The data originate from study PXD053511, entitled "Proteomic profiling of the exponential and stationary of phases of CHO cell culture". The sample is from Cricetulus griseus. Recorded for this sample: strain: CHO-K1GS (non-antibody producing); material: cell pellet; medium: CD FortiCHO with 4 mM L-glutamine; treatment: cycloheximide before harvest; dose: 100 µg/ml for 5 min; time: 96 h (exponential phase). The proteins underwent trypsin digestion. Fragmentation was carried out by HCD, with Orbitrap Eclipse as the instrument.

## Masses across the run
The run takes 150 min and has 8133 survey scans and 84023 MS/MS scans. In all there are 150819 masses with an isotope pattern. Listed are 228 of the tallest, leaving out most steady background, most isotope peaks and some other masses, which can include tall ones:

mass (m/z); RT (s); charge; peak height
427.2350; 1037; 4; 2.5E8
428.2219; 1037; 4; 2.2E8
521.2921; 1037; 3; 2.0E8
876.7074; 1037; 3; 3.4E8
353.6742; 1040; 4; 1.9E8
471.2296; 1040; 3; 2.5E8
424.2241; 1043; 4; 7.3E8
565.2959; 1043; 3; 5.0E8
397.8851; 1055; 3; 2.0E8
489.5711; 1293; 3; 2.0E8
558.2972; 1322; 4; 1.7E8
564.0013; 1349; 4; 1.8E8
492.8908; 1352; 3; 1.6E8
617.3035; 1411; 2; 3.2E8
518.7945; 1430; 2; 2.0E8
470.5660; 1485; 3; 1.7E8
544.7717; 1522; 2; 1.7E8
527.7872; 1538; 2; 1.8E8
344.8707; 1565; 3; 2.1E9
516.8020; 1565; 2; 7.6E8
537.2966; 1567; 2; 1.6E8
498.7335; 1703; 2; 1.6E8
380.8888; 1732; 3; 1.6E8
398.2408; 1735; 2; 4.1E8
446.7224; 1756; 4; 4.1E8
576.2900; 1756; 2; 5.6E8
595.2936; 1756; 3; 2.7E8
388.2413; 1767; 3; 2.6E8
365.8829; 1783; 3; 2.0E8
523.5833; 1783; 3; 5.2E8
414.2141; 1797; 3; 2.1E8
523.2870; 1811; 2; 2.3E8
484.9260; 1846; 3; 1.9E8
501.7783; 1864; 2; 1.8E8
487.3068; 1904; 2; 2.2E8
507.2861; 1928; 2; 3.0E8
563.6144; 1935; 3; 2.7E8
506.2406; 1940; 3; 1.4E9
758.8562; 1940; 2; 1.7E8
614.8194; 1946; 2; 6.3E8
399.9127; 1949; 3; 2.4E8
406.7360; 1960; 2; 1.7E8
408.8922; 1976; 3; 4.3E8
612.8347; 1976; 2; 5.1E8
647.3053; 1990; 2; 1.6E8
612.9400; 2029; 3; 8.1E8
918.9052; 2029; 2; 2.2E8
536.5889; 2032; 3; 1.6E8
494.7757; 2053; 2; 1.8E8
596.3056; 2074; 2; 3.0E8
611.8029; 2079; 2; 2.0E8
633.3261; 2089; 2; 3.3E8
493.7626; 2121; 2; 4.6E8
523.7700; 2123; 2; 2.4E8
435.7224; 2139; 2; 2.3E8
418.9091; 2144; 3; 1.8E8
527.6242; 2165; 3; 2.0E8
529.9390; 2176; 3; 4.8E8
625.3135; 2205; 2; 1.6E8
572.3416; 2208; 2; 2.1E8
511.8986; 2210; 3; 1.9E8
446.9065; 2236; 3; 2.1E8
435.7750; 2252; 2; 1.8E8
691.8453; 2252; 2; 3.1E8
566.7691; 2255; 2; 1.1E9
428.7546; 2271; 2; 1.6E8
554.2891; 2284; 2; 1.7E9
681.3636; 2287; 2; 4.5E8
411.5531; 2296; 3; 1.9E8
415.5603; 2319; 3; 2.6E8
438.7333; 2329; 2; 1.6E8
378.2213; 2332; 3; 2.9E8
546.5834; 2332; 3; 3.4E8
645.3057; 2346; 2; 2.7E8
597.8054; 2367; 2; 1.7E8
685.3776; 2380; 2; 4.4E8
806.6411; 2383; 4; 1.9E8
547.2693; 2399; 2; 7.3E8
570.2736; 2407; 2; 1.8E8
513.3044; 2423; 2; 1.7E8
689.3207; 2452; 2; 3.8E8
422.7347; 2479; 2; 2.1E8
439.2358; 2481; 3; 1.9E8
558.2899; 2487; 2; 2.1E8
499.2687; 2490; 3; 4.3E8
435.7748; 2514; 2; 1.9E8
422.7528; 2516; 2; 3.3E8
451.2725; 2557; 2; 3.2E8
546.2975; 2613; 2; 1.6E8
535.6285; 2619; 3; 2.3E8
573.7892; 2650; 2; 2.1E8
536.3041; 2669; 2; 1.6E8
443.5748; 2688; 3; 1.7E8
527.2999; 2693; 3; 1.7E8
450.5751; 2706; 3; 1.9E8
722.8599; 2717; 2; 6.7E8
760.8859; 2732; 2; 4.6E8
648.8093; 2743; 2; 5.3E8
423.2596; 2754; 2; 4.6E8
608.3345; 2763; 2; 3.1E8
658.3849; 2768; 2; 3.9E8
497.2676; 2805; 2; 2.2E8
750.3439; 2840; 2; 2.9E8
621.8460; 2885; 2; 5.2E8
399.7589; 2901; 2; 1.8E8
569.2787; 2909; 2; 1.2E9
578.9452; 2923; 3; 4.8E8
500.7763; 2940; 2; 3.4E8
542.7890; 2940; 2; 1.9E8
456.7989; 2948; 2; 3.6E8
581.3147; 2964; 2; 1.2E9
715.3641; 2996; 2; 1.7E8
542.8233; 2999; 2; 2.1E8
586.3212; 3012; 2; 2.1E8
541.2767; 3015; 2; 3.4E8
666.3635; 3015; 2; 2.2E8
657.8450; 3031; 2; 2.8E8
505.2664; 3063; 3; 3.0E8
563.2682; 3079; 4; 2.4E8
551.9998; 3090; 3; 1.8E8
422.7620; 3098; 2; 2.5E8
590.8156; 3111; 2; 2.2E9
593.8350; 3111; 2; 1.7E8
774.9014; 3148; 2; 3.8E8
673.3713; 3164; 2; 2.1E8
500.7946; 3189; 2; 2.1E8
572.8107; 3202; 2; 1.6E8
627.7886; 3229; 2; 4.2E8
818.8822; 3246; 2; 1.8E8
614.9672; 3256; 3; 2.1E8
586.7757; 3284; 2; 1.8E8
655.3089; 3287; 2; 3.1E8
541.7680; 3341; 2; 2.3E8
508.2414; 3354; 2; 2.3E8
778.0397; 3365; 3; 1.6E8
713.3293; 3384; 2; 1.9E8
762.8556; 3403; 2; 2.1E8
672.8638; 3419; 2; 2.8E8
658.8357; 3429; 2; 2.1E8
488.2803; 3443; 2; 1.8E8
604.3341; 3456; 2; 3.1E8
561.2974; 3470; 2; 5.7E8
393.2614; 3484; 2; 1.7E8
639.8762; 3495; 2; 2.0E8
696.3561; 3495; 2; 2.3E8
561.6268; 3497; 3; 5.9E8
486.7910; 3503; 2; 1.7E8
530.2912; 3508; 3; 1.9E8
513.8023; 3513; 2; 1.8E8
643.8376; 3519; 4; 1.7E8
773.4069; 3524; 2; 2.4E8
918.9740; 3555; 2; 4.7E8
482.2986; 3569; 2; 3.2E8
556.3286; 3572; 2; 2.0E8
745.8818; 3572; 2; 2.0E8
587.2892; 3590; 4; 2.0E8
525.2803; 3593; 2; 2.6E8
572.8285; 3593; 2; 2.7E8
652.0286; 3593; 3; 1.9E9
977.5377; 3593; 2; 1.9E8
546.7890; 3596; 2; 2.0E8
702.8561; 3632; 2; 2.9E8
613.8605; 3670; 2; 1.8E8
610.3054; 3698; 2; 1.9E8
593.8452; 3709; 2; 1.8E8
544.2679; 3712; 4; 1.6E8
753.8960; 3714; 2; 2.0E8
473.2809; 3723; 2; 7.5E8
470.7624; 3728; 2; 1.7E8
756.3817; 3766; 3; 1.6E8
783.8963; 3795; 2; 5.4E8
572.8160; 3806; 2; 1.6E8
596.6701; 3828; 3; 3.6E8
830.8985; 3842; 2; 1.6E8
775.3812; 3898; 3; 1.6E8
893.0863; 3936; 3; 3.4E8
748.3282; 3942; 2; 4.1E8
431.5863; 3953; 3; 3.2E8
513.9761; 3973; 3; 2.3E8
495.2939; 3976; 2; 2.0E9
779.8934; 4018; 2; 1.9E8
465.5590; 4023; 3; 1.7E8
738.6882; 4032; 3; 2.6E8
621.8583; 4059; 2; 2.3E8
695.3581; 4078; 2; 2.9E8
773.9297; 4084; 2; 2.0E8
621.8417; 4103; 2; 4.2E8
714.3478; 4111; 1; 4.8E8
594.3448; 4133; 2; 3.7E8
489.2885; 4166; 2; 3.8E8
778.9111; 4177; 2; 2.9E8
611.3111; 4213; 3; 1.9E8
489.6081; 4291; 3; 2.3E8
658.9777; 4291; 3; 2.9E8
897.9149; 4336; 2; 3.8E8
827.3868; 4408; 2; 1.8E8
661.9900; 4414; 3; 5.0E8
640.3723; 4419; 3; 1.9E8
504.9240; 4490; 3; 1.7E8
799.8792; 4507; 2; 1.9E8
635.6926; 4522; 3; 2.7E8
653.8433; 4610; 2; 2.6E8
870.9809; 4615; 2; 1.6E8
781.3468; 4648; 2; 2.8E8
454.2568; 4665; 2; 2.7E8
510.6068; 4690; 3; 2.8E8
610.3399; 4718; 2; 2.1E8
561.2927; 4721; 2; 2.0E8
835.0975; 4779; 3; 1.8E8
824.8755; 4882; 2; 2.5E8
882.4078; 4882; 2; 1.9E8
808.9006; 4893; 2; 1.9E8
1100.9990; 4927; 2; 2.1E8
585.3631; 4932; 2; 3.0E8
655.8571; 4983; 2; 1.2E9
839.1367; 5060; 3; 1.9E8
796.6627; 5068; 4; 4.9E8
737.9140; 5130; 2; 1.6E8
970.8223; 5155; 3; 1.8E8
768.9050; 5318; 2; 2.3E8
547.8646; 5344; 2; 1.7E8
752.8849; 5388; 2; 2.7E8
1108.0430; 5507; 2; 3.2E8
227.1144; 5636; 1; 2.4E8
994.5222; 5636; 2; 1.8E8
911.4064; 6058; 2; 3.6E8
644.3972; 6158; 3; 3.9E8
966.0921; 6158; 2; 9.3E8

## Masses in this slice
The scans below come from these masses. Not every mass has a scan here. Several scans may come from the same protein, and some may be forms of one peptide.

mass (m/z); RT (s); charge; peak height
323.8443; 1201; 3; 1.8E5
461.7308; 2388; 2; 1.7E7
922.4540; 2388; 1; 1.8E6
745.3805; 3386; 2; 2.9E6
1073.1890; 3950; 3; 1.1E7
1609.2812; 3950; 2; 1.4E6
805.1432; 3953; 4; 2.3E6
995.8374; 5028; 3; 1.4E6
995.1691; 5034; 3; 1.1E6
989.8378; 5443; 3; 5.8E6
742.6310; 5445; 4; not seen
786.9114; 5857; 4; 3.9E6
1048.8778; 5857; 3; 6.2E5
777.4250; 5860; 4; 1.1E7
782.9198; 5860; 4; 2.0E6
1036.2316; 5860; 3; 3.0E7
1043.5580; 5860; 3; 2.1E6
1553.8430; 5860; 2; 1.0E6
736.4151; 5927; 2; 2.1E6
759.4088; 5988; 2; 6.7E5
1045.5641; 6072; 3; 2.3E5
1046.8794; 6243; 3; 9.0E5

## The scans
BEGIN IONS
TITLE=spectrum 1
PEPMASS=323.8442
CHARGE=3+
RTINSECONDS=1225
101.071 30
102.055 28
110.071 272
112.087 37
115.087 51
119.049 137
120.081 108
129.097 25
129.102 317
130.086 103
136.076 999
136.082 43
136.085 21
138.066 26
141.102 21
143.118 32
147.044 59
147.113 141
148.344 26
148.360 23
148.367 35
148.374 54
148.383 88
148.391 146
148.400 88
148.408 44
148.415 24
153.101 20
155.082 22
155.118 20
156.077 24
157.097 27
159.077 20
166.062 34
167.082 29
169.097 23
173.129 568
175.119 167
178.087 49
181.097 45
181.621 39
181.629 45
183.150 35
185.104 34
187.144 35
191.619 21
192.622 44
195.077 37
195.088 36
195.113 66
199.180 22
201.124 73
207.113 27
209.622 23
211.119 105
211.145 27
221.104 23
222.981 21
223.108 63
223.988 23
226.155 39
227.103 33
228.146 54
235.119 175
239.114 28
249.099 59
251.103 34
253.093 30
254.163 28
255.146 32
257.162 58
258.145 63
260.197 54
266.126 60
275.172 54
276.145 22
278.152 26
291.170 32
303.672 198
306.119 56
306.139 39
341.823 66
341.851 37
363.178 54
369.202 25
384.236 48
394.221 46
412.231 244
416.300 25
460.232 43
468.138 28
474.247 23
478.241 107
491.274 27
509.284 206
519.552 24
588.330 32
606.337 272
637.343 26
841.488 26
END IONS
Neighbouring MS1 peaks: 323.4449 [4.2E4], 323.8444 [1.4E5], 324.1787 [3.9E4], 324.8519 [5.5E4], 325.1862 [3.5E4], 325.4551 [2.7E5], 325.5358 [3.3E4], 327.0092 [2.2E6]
Sequences that fit: {"YSLPPHQK": 0.99}
Protein: Acetyltransferase component of pyruvate dehydrogenase complex (Dlat, G3H2H5)
Fragment matches: y1 (147.11), y2 (275.17), y3 (412.23), y4 (509.28), y4(2+) (255.15), y5 (606.34), y5(2+) (303.67), b2 (251.10), y1-H2O (129.10), y1-NH3 (130.09), y2-H2O (257.16), y2-NH3 (258.15), y3-H2O (394.22), y4-H2O (491.27), a2 (223.11), internal PHQ (363.18), internal PPHQ (460.23), imm Q (101.07), imm H (110.07), imm Y (136.08)

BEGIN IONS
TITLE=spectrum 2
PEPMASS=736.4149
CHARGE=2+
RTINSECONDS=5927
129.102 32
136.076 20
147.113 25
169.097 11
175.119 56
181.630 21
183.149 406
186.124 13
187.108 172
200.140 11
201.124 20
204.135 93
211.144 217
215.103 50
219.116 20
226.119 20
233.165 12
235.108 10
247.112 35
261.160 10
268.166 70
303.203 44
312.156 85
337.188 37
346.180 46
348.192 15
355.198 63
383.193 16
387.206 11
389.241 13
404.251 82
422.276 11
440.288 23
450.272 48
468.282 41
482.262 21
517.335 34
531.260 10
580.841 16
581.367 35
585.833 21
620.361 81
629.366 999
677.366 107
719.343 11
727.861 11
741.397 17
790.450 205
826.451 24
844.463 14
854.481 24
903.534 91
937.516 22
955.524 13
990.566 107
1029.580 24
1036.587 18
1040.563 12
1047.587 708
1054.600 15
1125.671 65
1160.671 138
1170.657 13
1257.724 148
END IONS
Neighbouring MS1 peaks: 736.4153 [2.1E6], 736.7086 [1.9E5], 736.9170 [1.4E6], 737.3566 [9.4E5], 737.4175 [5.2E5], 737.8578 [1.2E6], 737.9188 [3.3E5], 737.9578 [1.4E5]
Sequences that fit: {"DVPIGSIIC(+57.02)ITVGK": 0.99}
Protein: Acetyltransferase component of pyruvate dehydrogenase complex (Dlat, G3H2H5)
Fragment matches: y1 (147.11), y2 (204.14), y3 (303.20), y4 (404.25), y5 (517.34), y6 (677.37), y7 (790.45), y8 (903.53), y9 (990.57), y10 (1047.59), y11 (1160.67), y11(2+) (580.84), y12 (1257.72), y12(2+) (629.37), b2 (215.10), b3 (312.16), b5 (482.26), y1-H2O (129.10), y2-H2O (186.12), y10-H2O (1029.58), y12-H2O(2+) (620.36), a2 (187.11), internal PI-CO (183.15), internal SI (201.12), internal PI (211.14), internal PIG (268.17), internal PIGS (355.20), internal IIC(+57.02) (387.21), internal PIGSI (468.28), internal PIGSII (581.37)

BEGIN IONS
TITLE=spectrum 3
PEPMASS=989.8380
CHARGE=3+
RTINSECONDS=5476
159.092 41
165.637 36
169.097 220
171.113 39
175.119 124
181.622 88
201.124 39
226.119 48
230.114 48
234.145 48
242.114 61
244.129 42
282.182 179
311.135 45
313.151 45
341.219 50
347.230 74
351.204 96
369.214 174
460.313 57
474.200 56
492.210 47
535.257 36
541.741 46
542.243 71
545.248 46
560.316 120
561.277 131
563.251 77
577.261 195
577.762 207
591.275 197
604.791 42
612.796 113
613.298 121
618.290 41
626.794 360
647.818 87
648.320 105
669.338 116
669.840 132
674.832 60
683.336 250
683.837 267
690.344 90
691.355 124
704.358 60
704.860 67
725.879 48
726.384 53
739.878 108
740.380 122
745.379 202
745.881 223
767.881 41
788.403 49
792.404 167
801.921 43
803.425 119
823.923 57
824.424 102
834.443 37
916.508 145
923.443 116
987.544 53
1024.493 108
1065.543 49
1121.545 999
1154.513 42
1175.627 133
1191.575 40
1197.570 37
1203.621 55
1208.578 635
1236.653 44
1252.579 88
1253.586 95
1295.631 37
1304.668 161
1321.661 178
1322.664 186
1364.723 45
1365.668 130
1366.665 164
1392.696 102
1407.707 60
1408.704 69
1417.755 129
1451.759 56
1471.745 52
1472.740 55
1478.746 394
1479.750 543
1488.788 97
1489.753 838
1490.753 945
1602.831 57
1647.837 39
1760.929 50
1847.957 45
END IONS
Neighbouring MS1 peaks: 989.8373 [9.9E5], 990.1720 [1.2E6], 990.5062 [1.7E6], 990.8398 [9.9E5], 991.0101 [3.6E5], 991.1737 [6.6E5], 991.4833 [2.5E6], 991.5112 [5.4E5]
Sequences that fit: {"APGSSYPPHMQVLLPALSPTMTMGTVQR": 0.99}
Protein: Acetyltransferase component of pyruvate dehydrogenase complex (Dlat, G3H2H5)
Fragment matches: y1 (175.12), y5 (560.32), y6 (691.36), y7 (792.40), y8 (923.44), y9 (1024.49), y10 (1121.55), y10(2+) (561.28), y11 (1208.58), y11(2+) (604.79), y12 (1321.66), y13 (1392.70), y14 (1489.75), y14(2+) (745.38), y15 (1602.83), y15(2+) (801.92), b2 (169.10), b3 (226.12), b4 (313.15), b6 (563.25), b11(2+) (577.26), b12 (1252.58), b12(2+) (626.79), b13 (1365.67), b13(2+) (683.34), b14 (1478.75), b14(2+) (739.88), b15(2+) (788.40), b16(2+) (823.92), y14-H2O (1471.75), internal LS (201.12), internal PGS (242.11), internal LPA (282.18), internal QVL (341.22), internal PALS (369.21), internal PGSSY (492.21), internal PPHMQ (591.28), internal PPHMQV (690.34), b11(2+) iso1 (577.76), b13(2+) iso1 (683.84), b14(2+) iso1 (740.38), y14(2+) iso1 (745.88), b16(2+) iso1 (824.42), b12 iso1 (1253.59), y12 iso1 (1322.66), b13 iso1 (1366.67), y14-H2O iso1 (1472.74), b14 iso1 (1479.75), y14 iso1 (1490.75)

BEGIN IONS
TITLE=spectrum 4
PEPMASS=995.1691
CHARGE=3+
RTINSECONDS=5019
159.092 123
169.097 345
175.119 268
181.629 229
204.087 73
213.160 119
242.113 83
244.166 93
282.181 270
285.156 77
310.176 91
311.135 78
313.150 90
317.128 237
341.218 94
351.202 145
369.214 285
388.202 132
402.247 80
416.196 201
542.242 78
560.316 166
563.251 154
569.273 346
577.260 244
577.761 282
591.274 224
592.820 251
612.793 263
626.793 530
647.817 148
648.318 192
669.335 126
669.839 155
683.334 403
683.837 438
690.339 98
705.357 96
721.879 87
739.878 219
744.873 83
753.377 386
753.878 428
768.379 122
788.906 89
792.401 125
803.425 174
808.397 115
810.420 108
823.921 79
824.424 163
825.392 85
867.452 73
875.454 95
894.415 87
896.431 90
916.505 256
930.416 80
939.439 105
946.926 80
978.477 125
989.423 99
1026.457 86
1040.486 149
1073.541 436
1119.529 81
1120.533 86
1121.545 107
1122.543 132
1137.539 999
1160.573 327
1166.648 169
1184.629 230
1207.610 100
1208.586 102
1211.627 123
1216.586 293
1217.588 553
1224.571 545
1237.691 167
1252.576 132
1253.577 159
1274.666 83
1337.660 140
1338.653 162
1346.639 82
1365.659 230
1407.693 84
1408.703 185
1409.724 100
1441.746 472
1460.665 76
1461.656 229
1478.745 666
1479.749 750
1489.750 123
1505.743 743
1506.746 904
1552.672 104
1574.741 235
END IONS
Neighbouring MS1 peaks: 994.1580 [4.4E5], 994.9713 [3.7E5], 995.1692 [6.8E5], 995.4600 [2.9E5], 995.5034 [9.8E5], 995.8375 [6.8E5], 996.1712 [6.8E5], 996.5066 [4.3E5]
Against scan 3, this peptide measures about 15.99 Da heavier. The peaks in common include scan 3's b12(2+), b13, b13(2+), b14, b14(2+), b16(2+), y1 and y5. Shifted by that mass, divided by the ion's charge: scan 3's y7 to 808.40, y8 to 939.44, y9 to 1040.49, y10 to 1137.54, y10(2+) to 569.27.
Sequences that fit: {"APGSSYPPHMQVLLPALSPTMTM(+15.99)GTVQR": 0.50, "APGSSYPPHMQVLLPALSPTM(+15.99)TMGTVQR": 0.45}
Protein: Acetyltransferase component of pyruvate dehydrogenase complex (Dlat, G3H2H5)
Fragment matches, taking the likeliest candidate: y1 (175.12), y3 (402.25), y5 (560.32), y7 (808.40), y8 (939.44), y9 (1040.49), y10 (1137.54), y10(2+) (569.27), y11 (1224.57), y11(2+) (612.79), y12 (1337.66), y12(2+) (669.34), y13 (1408.70), y14 (1505.74), y14(2+) (753.38), b2 (169.10), b4 (313.15), b6 (563.25), b9 (894.42), b11(2+) (577.26), b12 (1252.58), b12(2+) (626.79), b13 (1365.66), b13(2+) (683.33), b14 (1478.75), b14(2+) (739.88), b16(2+) (823.92), y10-CH4SO (1073.54), y10-H2O (1119.53), y11-CH4SO (1160.57), y14-CH4SO (1441.75), a4 (285.16), internal PGS (242.11), internal LPA (282.18), internal QVL (341.22), internal PALS (369.21), internal PPHMQ (591.27), internal PPHMQV (690.34), b11(2+) iso1 (577.76), y12(2+) iso1 (669.84), b13(2+) iso1 (683.84), y14(2+) iso1 (753.88), y10-H2O iso1 (1120.53), y10-H2O iso2 (1121.55), y10-H2O iso3 (1122.54), b12 iso1 (1253.58), y12 iso1 (1338.65), b14 iso1 (1479.75), y14 iso1 (1506.75)

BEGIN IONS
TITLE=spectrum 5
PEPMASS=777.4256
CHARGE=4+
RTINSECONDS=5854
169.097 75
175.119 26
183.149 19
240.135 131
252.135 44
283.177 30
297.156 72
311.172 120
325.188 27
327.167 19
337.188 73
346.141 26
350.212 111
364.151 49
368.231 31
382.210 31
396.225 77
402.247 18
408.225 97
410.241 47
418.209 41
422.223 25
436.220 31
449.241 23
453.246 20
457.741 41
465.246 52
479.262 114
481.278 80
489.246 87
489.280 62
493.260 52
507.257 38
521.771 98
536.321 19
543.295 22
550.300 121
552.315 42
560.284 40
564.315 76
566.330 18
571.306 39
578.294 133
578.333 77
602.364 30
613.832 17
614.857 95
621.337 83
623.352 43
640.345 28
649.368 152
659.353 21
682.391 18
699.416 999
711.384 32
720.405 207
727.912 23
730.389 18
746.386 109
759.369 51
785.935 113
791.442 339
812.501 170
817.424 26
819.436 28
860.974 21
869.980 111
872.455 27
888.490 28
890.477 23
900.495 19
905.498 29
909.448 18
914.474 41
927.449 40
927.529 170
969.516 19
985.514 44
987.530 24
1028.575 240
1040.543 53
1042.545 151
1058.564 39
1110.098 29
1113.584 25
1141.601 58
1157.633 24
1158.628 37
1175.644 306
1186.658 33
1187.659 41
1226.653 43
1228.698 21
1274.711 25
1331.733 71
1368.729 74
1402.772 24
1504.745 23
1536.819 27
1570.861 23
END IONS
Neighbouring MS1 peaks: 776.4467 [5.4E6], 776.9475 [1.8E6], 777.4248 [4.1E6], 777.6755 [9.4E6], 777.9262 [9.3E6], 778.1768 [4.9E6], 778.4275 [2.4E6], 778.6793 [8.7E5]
Sequences that fit: {"AAPAPAAAVAPPGPSAAPAPAAGVFTDIPISNIR": 0.98}
Protein: Acetyltransferase component of pyruvate dehydrogenase complex (Dlat, G3H2H5)
Fragment matches: y1 (175.12), y3 (402.25), y4 (489.28), y5 (602.36), y6 (699.42), y6(2+) (350.21), y7 (812.50), y8 (927.53), y9 (1028.58), y10 (1175.64), y11 (1274.71), y12 (1331.73), y13 (1402.77), y15 (1570.86), y15(2+) (785.94), y17(2+) (869.98), y18(2+) (905.50), y23(2+) (1110.10), y24(2+) (1158.63), b3 (240.14), b4 (311.17), b5 (408.23), b6 (479.26), b7 (550.30), b8 (621.34), b9 (720.41), b10 (791.44), b11 (888.49), b15 (1226.65), b17 (1368.73), b19 (1536.82), y6-NH3 (682.39), y10-H2O (1157.63), y17-H2O(2+) (860.97), a4 (283.18), internal AP (169.10), internal PPG (252.14), internal PAAG (297.16), internal PSAA (327.17), internal APAP (337.19), internal FTD-H2O (346.14), internal FTD (364.15), internal PAAGV (396.23), internal PAAAV (410.24), internal PPGPS (436.22), internal PAPAAG (465.25), internal PAAAVA (481.28), internal PPGPSA (507.26), internal PAAGVF (543.30)

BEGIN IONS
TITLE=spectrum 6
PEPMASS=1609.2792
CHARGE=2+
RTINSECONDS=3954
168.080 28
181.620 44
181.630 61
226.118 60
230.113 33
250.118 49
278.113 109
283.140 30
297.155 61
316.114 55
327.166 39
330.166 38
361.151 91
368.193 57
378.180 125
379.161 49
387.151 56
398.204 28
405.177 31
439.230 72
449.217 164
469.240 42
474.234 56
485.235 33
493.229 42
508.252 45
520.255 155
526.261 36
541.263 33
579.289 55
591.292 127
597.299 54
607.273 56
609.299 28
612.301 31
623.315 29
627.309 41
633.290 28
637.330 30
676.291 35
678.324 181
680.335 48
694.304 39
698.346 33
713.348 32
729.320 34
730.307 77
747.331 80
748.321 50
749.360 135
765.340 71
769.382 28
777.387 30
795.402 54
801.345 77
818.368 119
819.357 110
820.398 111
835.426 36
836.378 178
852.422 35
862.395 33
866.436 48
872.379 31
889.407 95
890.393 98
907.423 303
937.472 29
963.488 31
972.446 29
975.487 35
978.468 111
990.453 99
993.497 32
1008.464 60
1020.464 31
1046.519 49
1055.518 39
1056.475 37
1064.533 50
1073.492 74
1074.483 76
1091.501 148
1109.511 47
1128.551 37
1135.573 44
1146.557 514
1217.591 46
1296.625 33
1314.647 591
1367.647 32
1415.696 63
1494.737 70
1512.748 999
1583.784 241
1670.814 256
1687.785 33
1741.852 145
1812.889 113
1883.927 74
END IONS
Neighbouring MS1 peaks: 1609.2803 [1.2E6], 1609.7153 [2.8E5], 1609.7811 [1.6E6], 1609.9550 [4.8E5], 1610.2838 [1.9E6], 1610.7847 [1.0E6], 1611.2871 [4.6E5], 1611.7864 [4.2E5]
Sequences that fit: {"NYTLDSAAATTPQAAASAPTPAPAASAASAAAC(+57.02)AK": 0.99}
Protein: Acetyltransferase component of pyruvate dehydrogenase complex (Dlat, G3H2H5)
Fragment matches: y3 (378.18), y4 (449.22), y5 (520.26), y6 (591.29), y7 (678.32), y8 (749.36), y9 (820.40), y11 (978.47), y13 (1146.56), y14 (1217.59), y15 (1314.65), y16 (1415.70), y17 (1512.75), y18 (1583.78), y19 (1670.81), y20 (1741.85), y21 (1812.89), y22 (1883.93), b2 (278.11), b3 (379.16), b5 (607.27), b6 (694.30), b7 (765.34), b8 (836.38), b9 (907.42), b10 (1008.46), b11 (1109.51), y13-H2O (1128.55), y15-H2O (1296.63), y17-H2O (1494.74), y24-NH3(2+) (1046.52), b3-H2O (361.15), b4-H2O (474.23), b6-H2O (676.29), b7-H2O (747.33), b7-NH3 (748.32), b8-H2O (818.37), b8-NH3 (819.36), b9-H2O (889.41), b9-NH3 (890.39), b10-H2O (990.45), b11-H2O (1091.50), b18-H2O (1687.79), a2 (250.12), internal PQ (226.12), internal SAA (230.11), internal PQA (297.16), internal TPQ (327.17), internal TLD (330.17), internal PQAA (368.19), internal TPQA (398.20), internal PQAAA (439.23), internal PAASAA (469.24), internal YTLD (493.23), internal PQAAAS (526.26)

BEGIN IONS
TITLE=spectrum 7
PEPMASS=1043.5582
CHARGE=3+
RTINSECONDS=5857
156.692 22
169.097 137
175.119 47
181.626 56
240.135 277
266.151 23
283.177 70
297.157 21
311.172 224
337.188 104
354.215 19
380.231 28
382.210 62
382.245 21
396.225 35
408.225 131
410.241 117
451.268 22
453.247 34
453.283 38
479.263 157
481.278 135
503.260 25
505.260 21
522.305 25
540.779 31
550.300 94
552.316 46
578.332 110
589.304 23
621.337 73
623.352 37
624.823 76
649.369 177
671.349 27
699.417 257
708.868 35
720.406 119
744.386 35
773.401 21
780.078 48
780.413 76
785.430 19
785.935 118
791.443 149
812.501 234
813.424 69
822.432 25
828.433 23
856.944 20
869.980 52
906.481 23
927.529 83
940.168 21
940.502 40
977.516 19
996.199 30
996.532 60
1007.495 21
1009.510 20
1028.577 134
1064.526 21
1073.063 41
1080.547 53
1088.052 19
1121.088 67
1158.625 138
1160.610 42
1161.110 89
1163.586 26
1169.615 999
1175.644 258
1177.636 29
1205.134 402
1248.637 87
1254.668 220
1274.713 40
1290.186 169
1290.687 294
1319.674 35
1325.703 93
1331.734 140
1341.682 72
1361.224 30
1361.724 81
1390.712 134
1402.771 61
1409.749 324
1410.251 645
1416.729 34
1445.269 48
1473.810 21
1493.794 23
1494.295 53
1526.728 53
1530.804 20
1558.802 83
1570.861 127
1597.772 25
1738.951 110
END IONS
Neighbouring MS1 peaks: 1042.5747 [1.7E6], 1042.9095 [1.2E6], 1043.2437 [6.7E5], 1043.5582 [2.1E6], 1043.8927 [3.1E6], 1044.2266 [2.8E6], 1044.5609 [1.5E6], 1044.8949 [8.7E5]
Sequences that fit: no reliable match

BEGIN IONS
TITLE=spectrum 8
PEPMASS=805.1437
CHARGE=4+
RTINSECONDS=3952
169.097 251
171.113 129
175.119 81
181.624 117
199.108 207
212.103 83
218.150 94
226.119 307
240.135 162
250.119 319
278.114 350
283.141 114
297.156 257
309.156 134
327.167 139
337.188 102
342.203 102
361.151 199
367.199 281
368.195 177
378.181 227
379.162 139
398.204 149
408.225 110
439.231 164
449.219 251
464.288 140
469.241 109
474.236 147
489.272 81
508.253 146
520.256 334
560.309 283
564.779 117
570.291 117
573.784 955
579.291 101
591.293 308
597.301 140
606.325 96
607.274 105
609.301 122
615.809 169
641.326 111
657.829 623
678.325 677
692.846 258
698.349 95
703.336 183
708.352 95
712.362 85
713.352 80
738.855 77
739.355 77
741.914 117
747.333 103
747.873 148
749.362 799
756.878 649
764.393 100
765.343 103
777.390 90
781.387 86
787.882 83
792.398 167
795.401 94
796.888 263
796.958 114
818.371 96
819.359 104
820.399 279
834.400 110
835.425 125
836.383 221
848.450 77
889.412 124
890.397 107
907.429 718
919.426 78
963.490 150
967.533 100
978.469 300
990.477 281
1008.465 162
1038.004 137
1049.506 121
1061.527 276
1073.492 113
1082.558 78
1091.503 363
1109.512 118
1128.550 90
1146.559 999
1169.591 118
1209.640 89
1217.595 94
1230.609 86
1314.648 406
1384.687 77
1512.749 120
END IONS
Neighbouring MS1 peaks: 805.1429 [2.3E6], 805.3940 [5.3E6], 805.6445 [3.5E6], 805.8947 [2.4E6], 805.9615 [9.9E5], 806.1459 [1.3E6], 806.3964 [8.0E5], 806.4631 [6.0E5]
The same neutral mass as scan 6, in a different charge state and at about the same time. Recurring here: that scan's y7, y8, y9, y11, y13, y14, y15 and y17.
Sequences that fit: {"NYTLDSAAATTPQAAASAPTPAPAASAASAAAC(+57.02)AK": 0.99}
Protein: Acetyltransferase component of pyruvate dehydrogenase complex (Dlat, G3H2H5)
Fragment matches: y2 (218.15), y3 (378.18), y4 (449.22), y5 (520.26), y6 (591.29), y7 (678.33), y8 (749.36), y9 (820.40), y11 (978.47), y12 (1049.51), y13 (1146.56), y13(2+) (573.78), y14 (1217.60), y14(2+) (609.30), y15 (1314.65), y15(2+) (657.83), y16(2+) (708.35), y17 (1512.75), y17(2+) (756.88), y18(2+) (792.40), b2 (278.11), b3 (379.16), b5 (607.27), b7 (765.34), b8 (836.38), b10 (1008.47), b11 (1109.51), y13-H2O (1128.55), y13-H2O(2+) (564.78), y17-H2O(2+) (747.87), b3-H2O (361.15), b4-H2O (474.24), b7-H2O (747.33), b8-H2O (818.37), b8-NH3 (819.36), b9-H2O (889.41), b9-NH3 (890.40), b11-H2O (1091.50), a2 (250.12), internal AP (169.10), internal TP-CO (171.11), internal TP (199.11), internal PQ (226.12), internal APA (240.14), internal PQA (297.16), internal TPQ-H2O (309.16), internal TPQ (327.17), internal PAPA (337.19), internal APTP (367.20), internal PQAA (368.20), internal TPQA (398.20), internal PAPAA (408.23), internal PQAAA (439.23), internal PAASAA (469.24)

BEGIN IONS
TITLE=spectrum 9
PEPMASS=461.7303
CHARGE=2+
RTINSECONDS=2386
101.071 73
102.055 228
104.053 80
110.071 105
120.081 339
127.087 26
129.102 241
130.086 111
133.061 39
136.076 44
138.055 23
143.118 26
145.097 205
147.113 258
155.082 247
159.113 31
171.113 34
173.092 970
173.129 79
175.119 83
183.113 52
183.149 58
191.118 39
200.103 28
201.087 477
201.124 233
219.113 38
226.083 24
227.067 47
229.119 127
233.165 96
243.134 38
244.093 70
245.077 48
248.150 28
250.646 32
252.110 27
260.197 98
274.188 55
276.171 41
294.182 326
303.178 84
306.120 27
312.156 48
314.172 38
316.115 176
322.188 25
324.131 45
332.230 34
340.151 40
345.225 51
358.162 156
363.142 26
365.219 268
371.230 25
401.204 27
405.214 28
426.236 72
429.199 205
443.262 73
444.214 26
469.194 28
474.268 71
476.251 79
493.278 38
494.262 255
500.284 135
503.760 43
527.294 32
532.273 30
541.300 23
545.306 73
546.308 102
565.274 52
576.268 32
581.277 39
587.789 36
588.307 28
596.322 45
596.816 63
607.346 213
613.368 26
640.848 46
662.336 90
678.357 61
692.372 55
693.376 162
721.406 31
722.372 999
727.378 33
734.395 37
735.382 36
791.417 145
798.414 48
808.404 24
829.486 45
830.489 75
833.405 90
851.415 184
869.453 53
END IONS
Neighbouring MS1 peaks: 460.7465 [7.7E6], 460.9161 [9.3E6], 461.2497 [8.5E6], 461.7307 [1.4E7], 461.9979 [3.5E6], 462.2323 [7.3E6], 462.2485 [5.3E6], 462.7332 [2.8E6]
Sequences that fit: {"AEDIEAFK": 0.99}
Protein: Acetyltransferase component of pyruvate dehydrogenase complex (Dlat, G3H2H5)
Fragment matches: y1 (147.11), y2 (294.18), y3 (365.22), y4 (494.26), y5 (607.35), y6 (722.37), y7 (851.42), b2 (201.09), b3 (316.12), b4 (429.20), y1-H2O (129.10), y1-NH3 (130.09), y2-H2O (276.17), y4-H2O (476.25), y7-H2O (833.41), a2 (173.09), a4 (401.20), internal AF-CO (191.12), internal AF (219.11), internal ED-H2O (227.07), internal IE (243.13), internal ED (245.08), internal IEA (314.17), internal EDI-H2O (340.15), internal EDI (358.16), imm E (102.06), imm F (120.08)
Probable co-eluting peptide: EVFAEAVR [z=2] - y1 (175.12), b2 (229.12), y2 (274.19), y3 (345.23), y4 (474.27), y5 (545.31), b5 (576.27), y6 (692.37)

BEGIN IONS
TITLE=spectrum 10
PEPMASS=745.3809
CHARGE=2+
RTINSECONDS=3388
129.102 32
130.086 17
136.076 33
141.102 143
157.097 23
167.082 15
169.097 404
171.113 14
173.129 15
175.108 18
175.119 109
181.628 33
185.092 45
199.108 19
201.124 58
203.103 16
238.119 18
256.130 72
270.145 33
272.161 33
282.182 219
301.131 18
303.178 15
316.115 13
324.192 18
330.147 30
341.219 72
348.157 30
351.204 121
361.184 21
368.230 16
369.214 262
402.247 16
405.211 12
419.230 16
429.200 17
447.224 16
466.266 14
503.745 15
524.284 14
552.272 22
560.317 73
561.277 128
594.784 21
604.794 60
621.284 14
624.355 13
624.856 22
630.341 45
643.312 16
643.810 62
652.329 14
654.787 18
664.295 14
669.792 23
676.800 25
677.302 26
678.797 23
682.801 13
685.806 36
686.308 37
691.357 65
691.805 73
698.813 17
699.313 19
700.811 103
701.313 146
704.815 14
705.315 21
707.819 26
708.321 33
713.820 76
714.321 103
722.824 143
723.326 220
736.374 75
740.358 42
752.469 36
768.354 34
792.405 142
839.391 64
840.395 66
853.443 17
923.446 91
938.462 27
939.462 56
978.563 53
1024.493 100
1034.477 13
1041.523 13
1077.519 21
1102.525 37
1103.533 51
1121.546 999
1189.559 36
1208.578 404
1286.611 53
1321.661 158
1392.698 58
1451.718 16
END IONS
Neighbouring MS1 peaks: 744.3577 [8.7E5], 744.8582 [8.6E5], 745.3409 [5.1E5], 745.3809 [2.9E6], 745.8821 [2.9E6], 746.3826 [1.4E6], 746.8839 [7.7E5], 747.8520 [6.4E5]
Compared with scan 3, this peptide measures about 1477.74 Da lighter. Recurring here: that scan's y8, y9, y10, y10(2+), y11, y11(2+), y12 and y13.
Sequences that fit: {"PALSPTMTMGTVQR": 0.99}
Protein: Acetyltransferase component of pyruvate dehydrogenase complex (Dlat, G3H2H5)
Fragment matches: y1 (175.12), y2 (303.18), y3 (402.25), y5 (560.32), y6 (691.36), y7 (792.41), y8 (923.45), y9 (1024.49), y10 (1121.55), y10(2+) (561.28), y11 (1208.58), y11(2+) (604.79), y12 (1321.66), y13 (1392.70), b2 (169.10), b3 (282.18), b4 (369.21), b5 (466.27), y9-H2O(2+) (503.75), y10-H2O (1103.53), y10-H2O(2+) (552.27), y12-H2O(2+) (652.33), b4-H2O (351.20), a2 (141.10), a4 (341.22), precursor-H2O(2+) (736.37), internal SP-CO (157.10), internal SP-H2O (167.08), internal PT-CO (171.11), internal LS-CO (173.13), internal SP (185.09), internal PT (199.11), internal LS (201.12), internal ALS (272.16), internal PTM (330.15)

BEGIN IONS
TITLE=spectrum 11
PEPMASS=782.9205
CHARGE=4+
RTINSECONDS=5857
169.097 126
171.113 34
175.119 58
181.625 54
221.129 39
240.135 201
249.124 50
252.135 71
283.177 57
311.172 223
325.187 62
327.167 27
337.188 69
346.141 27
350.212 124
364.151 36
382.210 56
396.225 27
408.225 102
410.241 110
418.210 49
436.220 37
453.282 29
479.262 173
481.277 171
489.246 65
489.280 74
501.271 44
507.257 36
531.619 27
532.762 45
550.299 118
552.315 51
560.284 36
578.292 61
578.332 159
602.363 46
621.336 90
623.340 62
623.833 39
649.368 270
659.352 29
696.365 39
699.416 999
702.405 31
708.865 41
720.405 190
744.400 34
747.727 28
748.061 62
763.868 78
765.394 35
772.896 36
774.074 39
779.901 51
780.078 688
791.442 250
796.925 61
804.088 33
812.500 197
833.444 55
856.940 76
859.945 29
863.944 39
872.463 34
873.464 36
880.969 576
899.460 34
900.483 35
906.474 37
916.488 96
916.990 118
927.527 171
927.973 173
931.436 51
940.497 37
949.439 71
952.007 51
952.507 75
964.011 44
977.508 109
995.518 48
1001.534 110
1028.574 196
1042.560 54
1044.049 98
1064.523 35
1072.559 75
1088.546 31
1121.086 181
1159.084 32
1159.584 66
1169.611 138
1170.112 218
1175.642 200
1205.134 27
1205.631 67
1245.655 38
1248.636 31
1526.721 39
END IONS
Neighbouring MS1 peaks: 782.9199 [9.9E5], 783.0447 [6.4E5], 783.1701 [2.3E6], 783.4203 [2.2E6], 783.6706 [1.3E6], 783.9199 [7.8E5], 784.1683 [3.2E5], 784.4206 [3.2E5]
Sequences that fit: no reliable match

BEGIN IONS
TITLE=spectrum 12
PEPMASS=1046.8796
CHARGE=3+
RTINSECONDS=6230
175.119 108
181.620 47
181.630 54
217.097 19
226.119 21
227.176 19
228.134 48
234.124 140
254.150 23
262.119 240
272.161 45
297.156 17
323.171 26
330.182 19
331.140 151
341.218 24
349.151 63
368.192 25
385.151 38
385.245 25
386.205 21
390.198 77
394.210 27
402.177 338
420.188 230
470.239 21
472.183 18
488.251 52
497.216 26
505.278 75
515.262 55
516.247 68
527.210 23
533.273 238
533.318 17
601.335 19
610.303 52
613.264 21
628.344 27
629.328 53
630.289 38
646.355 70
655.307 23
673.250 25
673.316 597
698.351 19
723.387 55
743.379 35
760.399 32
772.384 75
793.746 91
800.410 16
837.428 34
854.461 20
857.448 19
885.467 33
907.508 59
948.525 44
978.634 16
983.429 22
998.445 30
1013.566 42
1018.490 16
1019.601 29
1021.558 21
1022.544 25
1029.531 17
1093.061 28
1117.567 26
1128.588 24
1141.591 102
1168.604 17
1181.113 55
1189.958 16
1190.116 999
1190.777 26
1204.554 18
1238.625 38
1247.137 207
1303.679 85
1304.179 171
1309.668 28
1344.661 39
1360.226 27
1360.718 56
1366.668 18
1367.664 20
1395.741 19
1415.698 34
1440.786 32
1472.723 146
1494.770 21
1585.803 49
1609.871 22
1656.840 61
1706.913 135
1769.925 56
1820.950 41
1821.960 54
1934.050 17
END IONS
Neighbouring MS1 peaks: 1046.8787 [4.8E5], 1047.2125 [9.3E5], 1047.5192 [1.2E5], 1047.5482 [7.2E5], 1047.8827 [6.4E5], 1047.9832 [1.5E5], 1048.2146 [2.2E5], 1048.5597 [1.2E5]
Sequences that fit: {"NFSAIINPPQACILAIGASEDKLVPADNEK": 0.99}
Protein: Acetyltransferase component of pyruvate dehydrogenase complex (Dlat, G3H2H5)
Fragment matches: y3 (390.20), y6 (673.32), y7 (772.38), y8 (885.47), y9 (1013.57), y10 (1128.59), y12 (1344.66), y13 (1415.70), y14 (1472.72), y15 (1585.80), y16 (1656.84), y17 (1769.93), y21(2+) (1093.06), y22(2+) (1141.59), y23(2+) (1190.12), y24(2+) (1247.14), y25(2+) (1303.68), y26(2+) (1360.23), y27(2+) (1395.74), b2 (262.12), b3 (349.15), b4 (420.19), b5 (533.27), b6 (646.36), b7 (760.40), b8 (857.45), y6-H2O (655.31), y23-H2O(2+) (1181.11), y24-NH3(2+) (1238.63), b3-H2O (331.14), b4-H2O (402.18), b5-H2O (515.26), b5-NH3 (516.25), b6-H2O (628.34), b7-NH3 (743.38), a2 (234.12), a5 (505.28), internal PQ (226.12), internal II (227.18), internal IN (228.13), internal SAI-H2O (254.15), internal SAI (272.16), internal PQA (297.16), internal PPQ (323.17), internal CIL (330.18), internal IIN (341.22), internal SAII (385.25), internal PPQA (394.21), internal PPQAC (497.22), internal PADNE (527.21), internal PPQACI (610.30), y25(2+) iso1 (1304.18), y26(2+) iso1 (1360.72)

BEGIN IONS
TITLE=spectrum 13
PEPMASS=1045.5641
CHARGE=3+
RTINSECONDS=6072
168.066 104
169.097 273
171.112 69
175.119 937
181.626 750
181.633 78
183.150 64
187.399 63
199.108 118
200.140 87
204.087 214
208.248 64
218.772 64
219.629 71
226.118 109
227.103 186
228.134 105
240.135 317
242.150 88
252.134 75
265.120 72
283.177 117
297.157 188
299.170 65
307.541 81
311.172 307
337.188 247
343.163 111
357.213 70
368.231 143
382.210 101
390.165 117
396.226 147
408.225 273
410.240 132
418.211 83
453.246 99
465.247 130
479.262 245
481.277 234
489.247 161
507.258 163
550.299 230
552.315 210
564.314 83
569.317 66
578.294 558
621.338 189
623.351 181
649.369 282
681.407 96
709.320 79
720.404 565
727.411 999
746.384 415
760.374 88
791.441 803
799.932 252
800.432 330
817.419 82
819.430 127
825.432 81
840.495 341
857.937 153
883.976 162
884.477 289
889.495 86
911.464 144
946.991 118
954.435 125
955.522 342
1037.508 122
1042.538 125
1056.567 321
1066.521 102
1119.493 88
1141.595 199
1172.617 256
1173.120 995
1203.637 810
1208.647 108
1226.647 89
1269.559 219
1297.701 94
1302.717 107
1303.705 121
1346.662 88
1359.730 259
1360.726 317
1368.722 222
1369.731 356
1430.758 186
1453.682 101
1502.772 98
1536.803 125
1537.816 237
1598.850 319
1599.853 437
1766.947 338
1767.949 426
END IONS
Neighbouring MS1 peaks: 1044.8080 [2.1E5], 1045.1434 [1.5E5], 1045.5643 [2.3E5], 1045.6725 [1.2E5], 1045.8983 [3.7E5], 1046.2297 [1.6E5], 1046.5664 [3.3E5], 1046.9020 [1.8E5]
Against scan 5, this peptide measures about 28.00 Da heavier. Shared peaks include scan 5's b6, b7, b8, b9, b10, b15, b17 and y1. Shifted by that mass: scan 5's y6 to 727.41, y7 to 840.50, y8 to 955.52, y9 to 1056.57, y10 to 1203.64.
Sequences that fit: {"AAPAPAAAVAPPGPSAAPAPAAGVFTDIPIS(+27.99)NIR": 0.80}
Protein: Acetyltransferase component of pyruvate dehydrogenase complex (Dlat, G3H2H5), if the peptide is right
Fragment matches: y1 (175.12), y6 (727.41), y7 (840.50), y8 (955.52), y9 (1056.57), y10 (1203.64), y11 (1302.72), y12 (1359.73), y13 (1430.76), y15 (1598.85), y15(2+) (799.93), y17 (1766.95), y17(2+) (883.98), y24(2+) (1172.62), b3 (240.14), b4 (311.17), b5 (408.23), b6 (479.26), b7 (550.30), b8 (621.34), b9 (720.40), b10 (791.44), b15 (1226.65), b16 (1297.70), b17 (1368.72), b15-H2O (1208.65), a4 (283.18), internal AP (169.10), internal AV (171.11), internal NI-CO (200.14), internal NI (228.13), internal AAV (242.15), internal PPG (252.13), internal PAAG (297.16), internal AAGV (299.17), internal APAP (337.19), internal IS(+27.99)N (343.16), internal PAAGV (396.23), internal PAAAV (410.24), internal PAPAAG (465.25), internal PAAAVA (481.28), internal PPGPSA (507.26), y15(2+) iso1 (800.43), y17(2+) iso1 (884.48), y12 iso1 (1360.73), b17 iso1 (1369.73), y15 iso1 (1599.85), y17 iso1 (1767.95)

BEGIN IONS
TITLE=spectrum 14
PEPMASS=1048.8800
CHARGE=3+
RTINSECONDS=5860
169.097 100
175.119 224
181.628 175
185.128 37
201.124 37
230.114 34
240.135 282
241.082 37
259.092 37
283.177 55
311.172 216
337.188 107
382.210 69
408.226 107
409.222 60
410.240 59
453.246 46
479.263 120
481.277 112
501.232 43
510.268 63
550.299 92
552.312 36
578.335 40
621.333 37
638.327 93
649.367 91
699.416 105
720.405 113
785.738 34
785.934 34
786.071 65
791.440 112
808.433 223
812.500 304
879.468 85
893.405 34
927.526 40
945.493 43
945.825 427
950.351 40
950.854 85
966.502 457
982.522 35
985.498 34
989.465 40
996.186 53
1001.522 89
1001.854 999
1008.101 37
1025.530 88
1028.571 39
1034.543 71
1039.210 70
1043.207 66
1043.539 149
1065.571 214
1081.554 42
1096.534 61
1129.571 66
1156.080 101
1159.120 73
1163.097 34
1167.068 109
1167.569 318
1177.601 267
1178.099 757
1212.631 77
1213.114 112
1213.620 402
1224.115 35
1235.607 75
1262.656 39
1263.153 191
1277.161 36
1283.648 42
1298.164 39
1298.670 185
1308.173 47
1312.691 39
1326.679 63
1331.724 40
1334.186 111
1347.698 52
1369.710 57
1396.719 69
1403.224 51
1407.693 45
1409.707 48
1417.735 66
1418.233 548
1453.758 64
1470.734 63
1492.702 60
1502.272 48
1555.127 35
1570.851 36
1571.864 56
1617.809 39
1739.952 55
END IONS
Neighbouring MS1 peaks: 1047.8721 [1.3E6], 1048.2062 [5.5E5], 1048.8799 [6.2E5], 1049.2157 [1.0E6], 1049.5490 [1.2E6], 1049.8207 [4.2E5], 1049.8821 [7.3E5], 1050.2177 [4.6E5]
Sequences that fit: no reliable match

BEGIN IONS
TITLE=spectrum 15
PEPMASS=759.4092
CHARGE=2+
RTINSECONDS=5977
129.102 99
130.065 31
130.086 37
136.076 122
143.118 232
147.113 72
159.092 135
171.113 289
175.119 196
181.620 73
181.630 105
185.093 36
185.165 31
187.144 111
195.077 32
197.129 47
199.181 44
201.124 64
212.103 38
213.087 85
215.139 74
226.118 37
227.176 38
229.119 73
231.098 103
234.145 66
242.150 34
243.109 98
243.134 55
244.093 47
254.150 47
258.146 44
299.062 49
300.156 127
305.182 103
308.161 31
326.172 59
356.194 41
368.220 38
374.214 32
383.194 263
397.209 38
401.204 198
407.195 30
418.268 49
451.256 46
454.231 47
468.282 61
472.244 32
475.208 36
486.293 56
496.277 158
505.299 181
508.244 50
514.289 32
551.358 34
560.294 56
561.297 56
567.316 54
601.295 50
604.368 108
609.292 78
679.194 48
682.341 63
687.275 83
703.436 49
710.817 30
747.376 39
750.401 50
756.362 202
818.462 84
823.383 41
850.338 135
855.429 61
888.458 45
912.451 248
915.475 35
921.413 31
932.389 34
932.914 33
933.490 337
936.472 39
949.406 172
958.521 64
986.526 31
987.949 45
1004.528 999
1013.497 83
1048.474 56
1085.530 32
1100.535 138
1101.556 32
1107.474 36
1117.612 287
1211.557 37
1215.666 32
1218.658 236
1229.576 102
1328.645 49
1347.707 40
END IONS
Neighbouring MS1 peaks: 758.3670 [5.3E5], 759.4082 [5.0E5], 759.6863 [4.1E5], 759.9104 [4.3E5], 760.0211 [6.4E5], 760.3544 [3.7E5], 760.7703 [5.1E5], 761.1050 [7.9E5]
Sequences that fit: {"GLETIAS(+27.99)DVVSLASK": 0.90}
Protein: Acetyltransferase component of pyruvate dehydrogenase complex (Dlat, G3H2H5)
Fragment matches: y1 (147.11), y2 (234.15), y3 (305.18), y4 (418.27), y5 (505.30), y6 (604.37), y7 (703.44), y8 (818.46), y9 (933.49), y10 (1004.53), y11 (1117.61), y12 (1218.66), y13 (1347.71), b2 (171.11), b3 (300.16), b4 (401.20), b5 (514.29), y1-H2O (129.10), y1-NH3 (130.09), y9-H2O (915.48), y10-H2O (986.53), b4-H2O (383.19), b5-H2O (496.28), b6-H2O (567.32), b7-H2O (682.34), a2 (143.12), a5 (486.29), precursor-H2O(2+) (750.40), internal TI-CO (187.14), internal TI-H2O (197.13), internal SL (201.12), internal ET-H2O (213.09), internal TI (215.14), internal ET (231.10), internal LE (243.13)

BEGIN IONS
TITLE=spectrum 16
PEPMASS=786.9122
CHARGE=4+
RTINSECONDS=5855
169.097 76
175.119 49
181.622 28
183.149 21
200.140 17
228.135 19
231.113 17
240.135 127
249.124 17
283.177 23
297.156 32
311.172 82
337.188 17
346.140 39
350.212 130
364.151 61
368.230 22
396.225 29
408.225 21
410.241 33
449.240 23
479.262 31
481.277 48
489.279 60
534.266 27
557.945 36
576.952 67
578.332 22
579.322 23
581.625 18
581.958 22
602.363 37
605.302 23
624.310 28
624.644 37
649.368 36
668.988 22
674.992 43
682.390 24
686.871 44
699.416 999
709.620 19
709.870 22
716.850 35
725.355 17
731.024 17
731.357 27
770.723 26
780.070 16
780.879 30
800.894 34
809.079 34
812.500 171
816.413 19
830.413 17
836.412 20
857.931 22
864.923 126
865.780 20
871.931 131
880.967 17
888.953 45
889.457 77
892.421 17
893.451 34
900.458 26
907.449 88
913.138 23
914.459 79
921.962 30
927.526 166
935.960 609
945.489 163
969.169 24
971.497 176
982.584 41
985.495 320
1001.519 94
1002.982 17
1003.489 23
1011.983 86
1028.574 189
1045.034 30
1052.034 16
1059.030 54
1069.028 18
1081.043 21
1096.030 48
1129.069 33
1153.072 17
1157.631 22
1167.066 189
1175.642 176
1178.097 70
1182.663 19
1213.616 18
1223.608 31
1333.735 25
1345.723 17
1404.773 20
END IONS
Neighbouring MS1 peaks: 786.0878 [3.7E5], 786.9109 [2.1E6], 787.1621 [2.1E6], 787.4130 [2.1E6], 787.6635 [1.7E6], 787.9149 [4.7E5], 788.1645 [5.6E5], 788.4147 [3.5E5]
Sequences that fit: no peptide assigned

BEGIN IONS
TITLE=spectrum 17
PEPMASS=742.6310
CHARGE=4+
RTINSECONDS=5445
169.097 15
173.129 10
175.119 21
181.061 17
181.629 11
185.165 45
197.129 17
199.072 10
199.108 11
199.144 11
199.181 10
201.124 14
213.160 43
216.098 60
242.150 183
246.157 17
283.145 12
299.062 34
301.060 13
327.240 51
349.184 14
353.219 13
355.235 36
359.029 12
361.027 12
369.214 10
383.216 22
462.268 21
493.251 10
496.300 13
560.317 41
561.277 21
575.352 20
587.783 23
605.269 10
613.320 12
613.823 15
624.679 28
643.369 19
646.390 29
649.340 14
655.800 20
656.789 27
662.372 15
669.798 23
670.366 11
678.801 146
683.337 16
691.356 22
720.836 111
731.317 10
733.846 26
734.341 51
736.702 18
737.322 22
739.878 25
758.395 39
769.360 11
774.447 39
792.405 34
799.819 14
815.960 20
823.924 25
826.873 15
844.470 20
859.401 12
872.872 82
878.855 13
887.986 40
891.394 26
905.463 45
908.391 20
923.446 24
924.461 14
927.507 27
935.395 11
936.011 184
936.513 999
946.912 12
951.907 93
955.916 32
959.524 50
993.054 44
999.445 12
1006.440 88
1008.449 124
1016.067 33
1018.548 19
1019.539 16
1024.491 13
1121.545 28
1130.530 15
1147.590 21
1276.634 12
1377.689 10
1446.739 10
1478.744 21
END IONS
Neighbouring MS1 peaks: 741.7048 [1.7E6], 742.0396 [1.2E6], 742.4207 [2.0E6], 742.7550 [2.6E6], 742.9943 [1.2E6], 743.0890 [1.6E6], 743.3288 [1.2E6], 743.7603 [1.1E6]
Same neutral mass as scan 3, in a different charge state. Recurring here: scan 3's y1, y5, y6, y7, y8, y9, y10 and y10(2+).
Sequences that fit: {"APGSSYPPHMQVLLPALSPTMTMGTVQR": 0.90}
Protein: Acetyltransferase component of pyruvate dehydrogenase complex (Dlat, G3H2H5)
Fragment matches: y1 (175.12), y5 (560.32), y6 (691.36), y7 (792.41), y8 (923.45), y9 (1024.49), y10 (1121.55), y10(2+) (561.28), b2 (169.10), b13(2+) (683.34), b14 (1478.74), b14(2+) (739.88), b16(2+) (823.92)
Probable co-eluting peptide: AGLLPSGPRPGYTAIQALLSSR [z=3] - b3 (242.15), y3 (349.18), b4 (355.24), y4 (462.27), y5 (575.35), y6 (646.39), y7 (774.45)

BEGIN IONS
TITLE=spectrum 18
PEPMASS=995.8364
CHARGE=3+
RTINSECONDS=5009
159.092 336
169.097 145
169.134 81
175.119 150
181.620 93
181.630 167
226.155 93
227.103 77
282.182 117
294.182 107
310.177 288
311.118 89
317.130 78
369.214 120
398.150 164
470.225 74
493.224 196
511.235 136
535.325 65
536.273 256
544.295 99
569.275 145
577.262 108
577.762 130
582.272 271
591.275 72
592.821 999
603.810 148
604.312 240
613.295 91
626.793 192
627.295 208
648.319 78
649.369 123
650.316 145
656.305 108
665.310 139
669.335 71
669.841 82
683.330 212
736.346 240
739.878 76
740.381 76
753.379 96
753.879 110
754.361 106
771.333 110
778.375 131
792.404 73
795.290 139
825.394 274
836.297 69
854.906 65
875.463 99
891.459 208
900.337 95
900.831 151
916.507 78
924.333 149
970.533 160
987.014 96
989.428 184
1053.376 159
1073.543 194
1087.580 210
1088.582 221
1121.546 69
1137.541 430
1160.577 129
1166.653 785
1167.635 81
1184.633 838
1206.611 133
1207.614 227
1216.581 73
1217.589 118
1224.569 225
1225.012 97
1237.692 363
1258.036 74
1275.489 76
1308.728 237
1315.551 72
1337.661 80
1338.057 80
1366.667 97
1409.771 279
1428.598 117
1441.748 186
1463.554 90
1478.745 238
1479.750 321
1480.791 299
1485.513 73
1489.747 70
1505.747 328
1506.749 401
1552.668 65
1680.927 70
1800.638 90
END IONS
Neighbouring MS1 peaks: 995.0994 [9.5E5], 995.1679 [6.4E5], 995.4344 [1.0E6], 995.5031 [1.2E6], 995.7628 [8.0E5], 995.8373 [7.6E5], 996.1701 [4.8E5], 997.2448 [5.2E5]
Sequences that fit: {"APGSSYPPHMQVLLPALSPTM(+15.99)TMGTVQR via the M+2 peak": 0.80, "APGSSYPPHMQVLLPALSP(+15.99)TMTMGTVQR via the M+2 peak": 0.05}
Protein: Acetyltransferase component of pyruvate dehydrogenase complex (Dlat, G3H2H5)
Fragment matches, taking the likeliest candidate: y1 (175.12), y7 (792.40), y8(2+) (470.23), y10 (1137.54), y10(2+) (569.28), y11 (1224.57), y12 (1337.66), y12(2+) (669.34), y14 (1505.75), y14(2+) (753.38), b2 (169.10), b11(2+) (577.26), b12(2+) (626.79), b13(2+) (683.33), b14 (1478.75), b14(2+) (739.88), y10-CH4SO (1073.54), y11-CH4SO (1160.58), y14-CH4SO (1441.75), b11(2+) iso1 (577.76), b12(2+) iso1 (627.30), y12(2+) iso1 (669.84), b14(2+) iso1 (740.38), y14(2+) iso1 (753.88), b14 iso1 (1479.75), y14 iso1 (1506.75)

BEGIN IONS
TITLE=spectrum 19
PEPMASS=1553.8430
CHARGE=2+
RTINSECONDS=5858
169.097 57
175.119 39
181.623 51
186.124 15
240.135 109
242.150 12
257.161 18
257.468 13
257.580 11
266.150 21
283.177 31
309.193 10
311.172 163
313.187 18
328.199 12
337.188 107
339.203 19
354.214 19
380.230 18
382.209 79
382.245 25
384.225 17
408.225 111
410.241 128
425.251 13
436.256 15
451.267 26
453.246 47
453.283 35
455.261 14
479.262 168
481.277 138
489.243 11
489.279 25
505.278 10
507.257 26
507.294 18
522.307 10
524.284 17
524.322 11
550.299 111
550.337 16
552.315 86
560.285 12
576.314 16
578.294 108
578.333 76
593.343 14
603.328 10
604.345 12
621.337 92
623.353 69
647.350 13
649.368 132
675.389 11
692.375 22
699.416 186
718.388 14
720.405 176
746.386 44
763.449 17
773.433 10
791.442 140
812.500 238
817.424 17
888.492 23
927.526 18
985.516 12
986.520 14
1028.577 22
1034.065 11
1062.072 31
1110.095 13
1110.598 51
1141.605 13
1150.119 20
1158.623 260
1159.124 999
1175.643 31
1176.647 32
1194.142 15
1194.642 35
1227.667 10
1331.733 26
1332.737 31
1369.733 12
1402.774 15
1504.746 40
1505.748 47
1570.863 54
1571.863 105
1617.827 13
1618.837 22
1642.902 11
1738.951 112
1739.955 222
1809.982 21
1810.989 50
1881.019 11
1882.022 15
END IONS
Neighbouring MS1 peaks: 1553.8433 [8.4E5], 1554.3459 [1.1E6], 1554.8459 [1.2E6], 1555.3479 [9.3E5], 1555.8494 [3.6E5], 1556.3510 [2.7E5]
Same neutral mass as scan 5, at another charge and at about the same time. Shared peaks include scan 5's y8, y9, y10, y12, y13, y15, y23(2+) and y24(2+).
Sequences that fit: {"AAPAPAAAVAPPGPSAAPAPAAGVFTDIPISNIR": 0.99}
Protein: Acetyltransferase component of pyruvate dehydrogenase complex (Dlat, G3H2H5)
Fragment matches: y1 (175.12), y4 (489.28), y6 (699.42), y7 (812.50), y8 (927.53), y9 (1028.58), y10 (1175.64), y12 (1331.73), y13 (1402.77), y15 (1570.86), y17 (1738.95), y18 (1809.98), y19 (1881.02), y23(2+) (1110.10), y24(2+) (1158.62), y25(2+) (1194.14), b3 (240.14), b4 (311.17), b5 (408.23), b6 (479.26), b7 (550.30), b8 (621.34), b9 (720.41), b10 (791.44), b11 (888.49), y24-NH3(2+) (1150.12), b8-H2O (603.33), b10-H2O (773.43), a4 (283.18), a5 (380.23), a6 (451.27), a7 (522.31), a8 (593.34), a10 (763.45), internal AAV (242.15), internal PAP (266.15), internal AAAV (313.19), internal APAP (337.19), internal AVAP (339.20), internal PAAAV (410.24), internal PAAAVA (481.28), internal PPGPSA (507.26), y10 iso1 (1176.65), y25(2+) iso1 (1194.64), y12 iso1 (1332.74), y17 iso1 (1739.96), y19 iso1 (1882.02)

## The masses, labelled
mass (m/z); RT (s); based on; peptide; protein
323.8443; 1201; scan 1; YSLPPHQK; Dlat
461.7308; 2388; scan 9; AEDIEAFK; Dlat
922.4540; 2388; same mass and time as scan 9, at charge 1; AEDIEAFK; Dlat
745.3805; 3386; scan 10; PALSPTMTMGTVQR; Dlat
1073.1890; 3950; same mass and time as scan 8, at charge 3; NYTLDSAAATTPQAAASAPTPAPAASAASAAAC(+57.02)AK; Dlat
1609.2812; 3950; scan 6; NYTLDSAAATTPQAAASAPTPAPAASAASAAAC(+57.02)AK; Dlat
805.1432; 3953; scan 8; NYTLDSAAATTPQAAASAPTPAPAASAASAAAC(+57.02)AK; Dlat
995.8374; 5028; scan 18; APGSSYPPHMQVLLPALSPTM(+15.99)TMGTVQR via the M+2 peak (site uncertain); Dlat
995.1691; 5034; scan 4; APGSSYPPHMQVLLPALSPTMTM(+15.99)GTVQR (site uncertain); Dlat
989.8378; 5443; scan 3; APGSSYPPHMQVLLPALSPTMTMGTVQR; Dlat
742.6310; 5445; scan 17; APGSSYPPHMQVLLPALSPTMTMGTVQR; Dlat
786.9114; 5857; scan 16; unassigned; -
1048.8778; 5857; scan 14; unassigned; -
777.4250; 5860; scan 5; AAPAPAAAVAPPGPSAAPAPAAGVFTDIPISNIR; Dlat
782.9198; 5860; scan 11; unassigned; -
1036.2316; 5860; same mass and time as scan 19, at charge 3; AAPAPAAAVAPPGPSAAPAPAAGVFTDIPISNIR; Dlat
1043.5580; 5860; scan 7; unassigned; -
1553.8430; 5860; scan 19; AAPAPAAAVAPPGPSAAPAPAAGVFTDIPISNIR; Dlat
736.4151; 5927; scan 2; DVPIGSIIC(+57.02)ITVGK; Dlat
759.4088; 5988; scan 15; GLETIAS(+27.99)DVVSLASK; Dlat
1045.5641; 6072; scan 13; AAPAPAAAVAPPGPSAAPAPAAGVFTDIPIS(+27.99)NIR (uncertain); Dlat, if the peptide is right
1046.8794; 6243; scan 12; NFSAIINPPQACILAIGASEDKLVPADNEK; Dlat

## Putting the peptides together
- Scans 1, 2, 3, 4, 5, 6, 8, 9, 10, 12, 15, 17, 18 and 19: 9 peptides of Acetyltransferase component of pyruvate dehydrogenase complex (Dlat, G3H2H5). These scans cover residues 85-92, 155-239, 395-428, 532-546 and 574-603 of its 646 residues. Scan 13 may belong here too.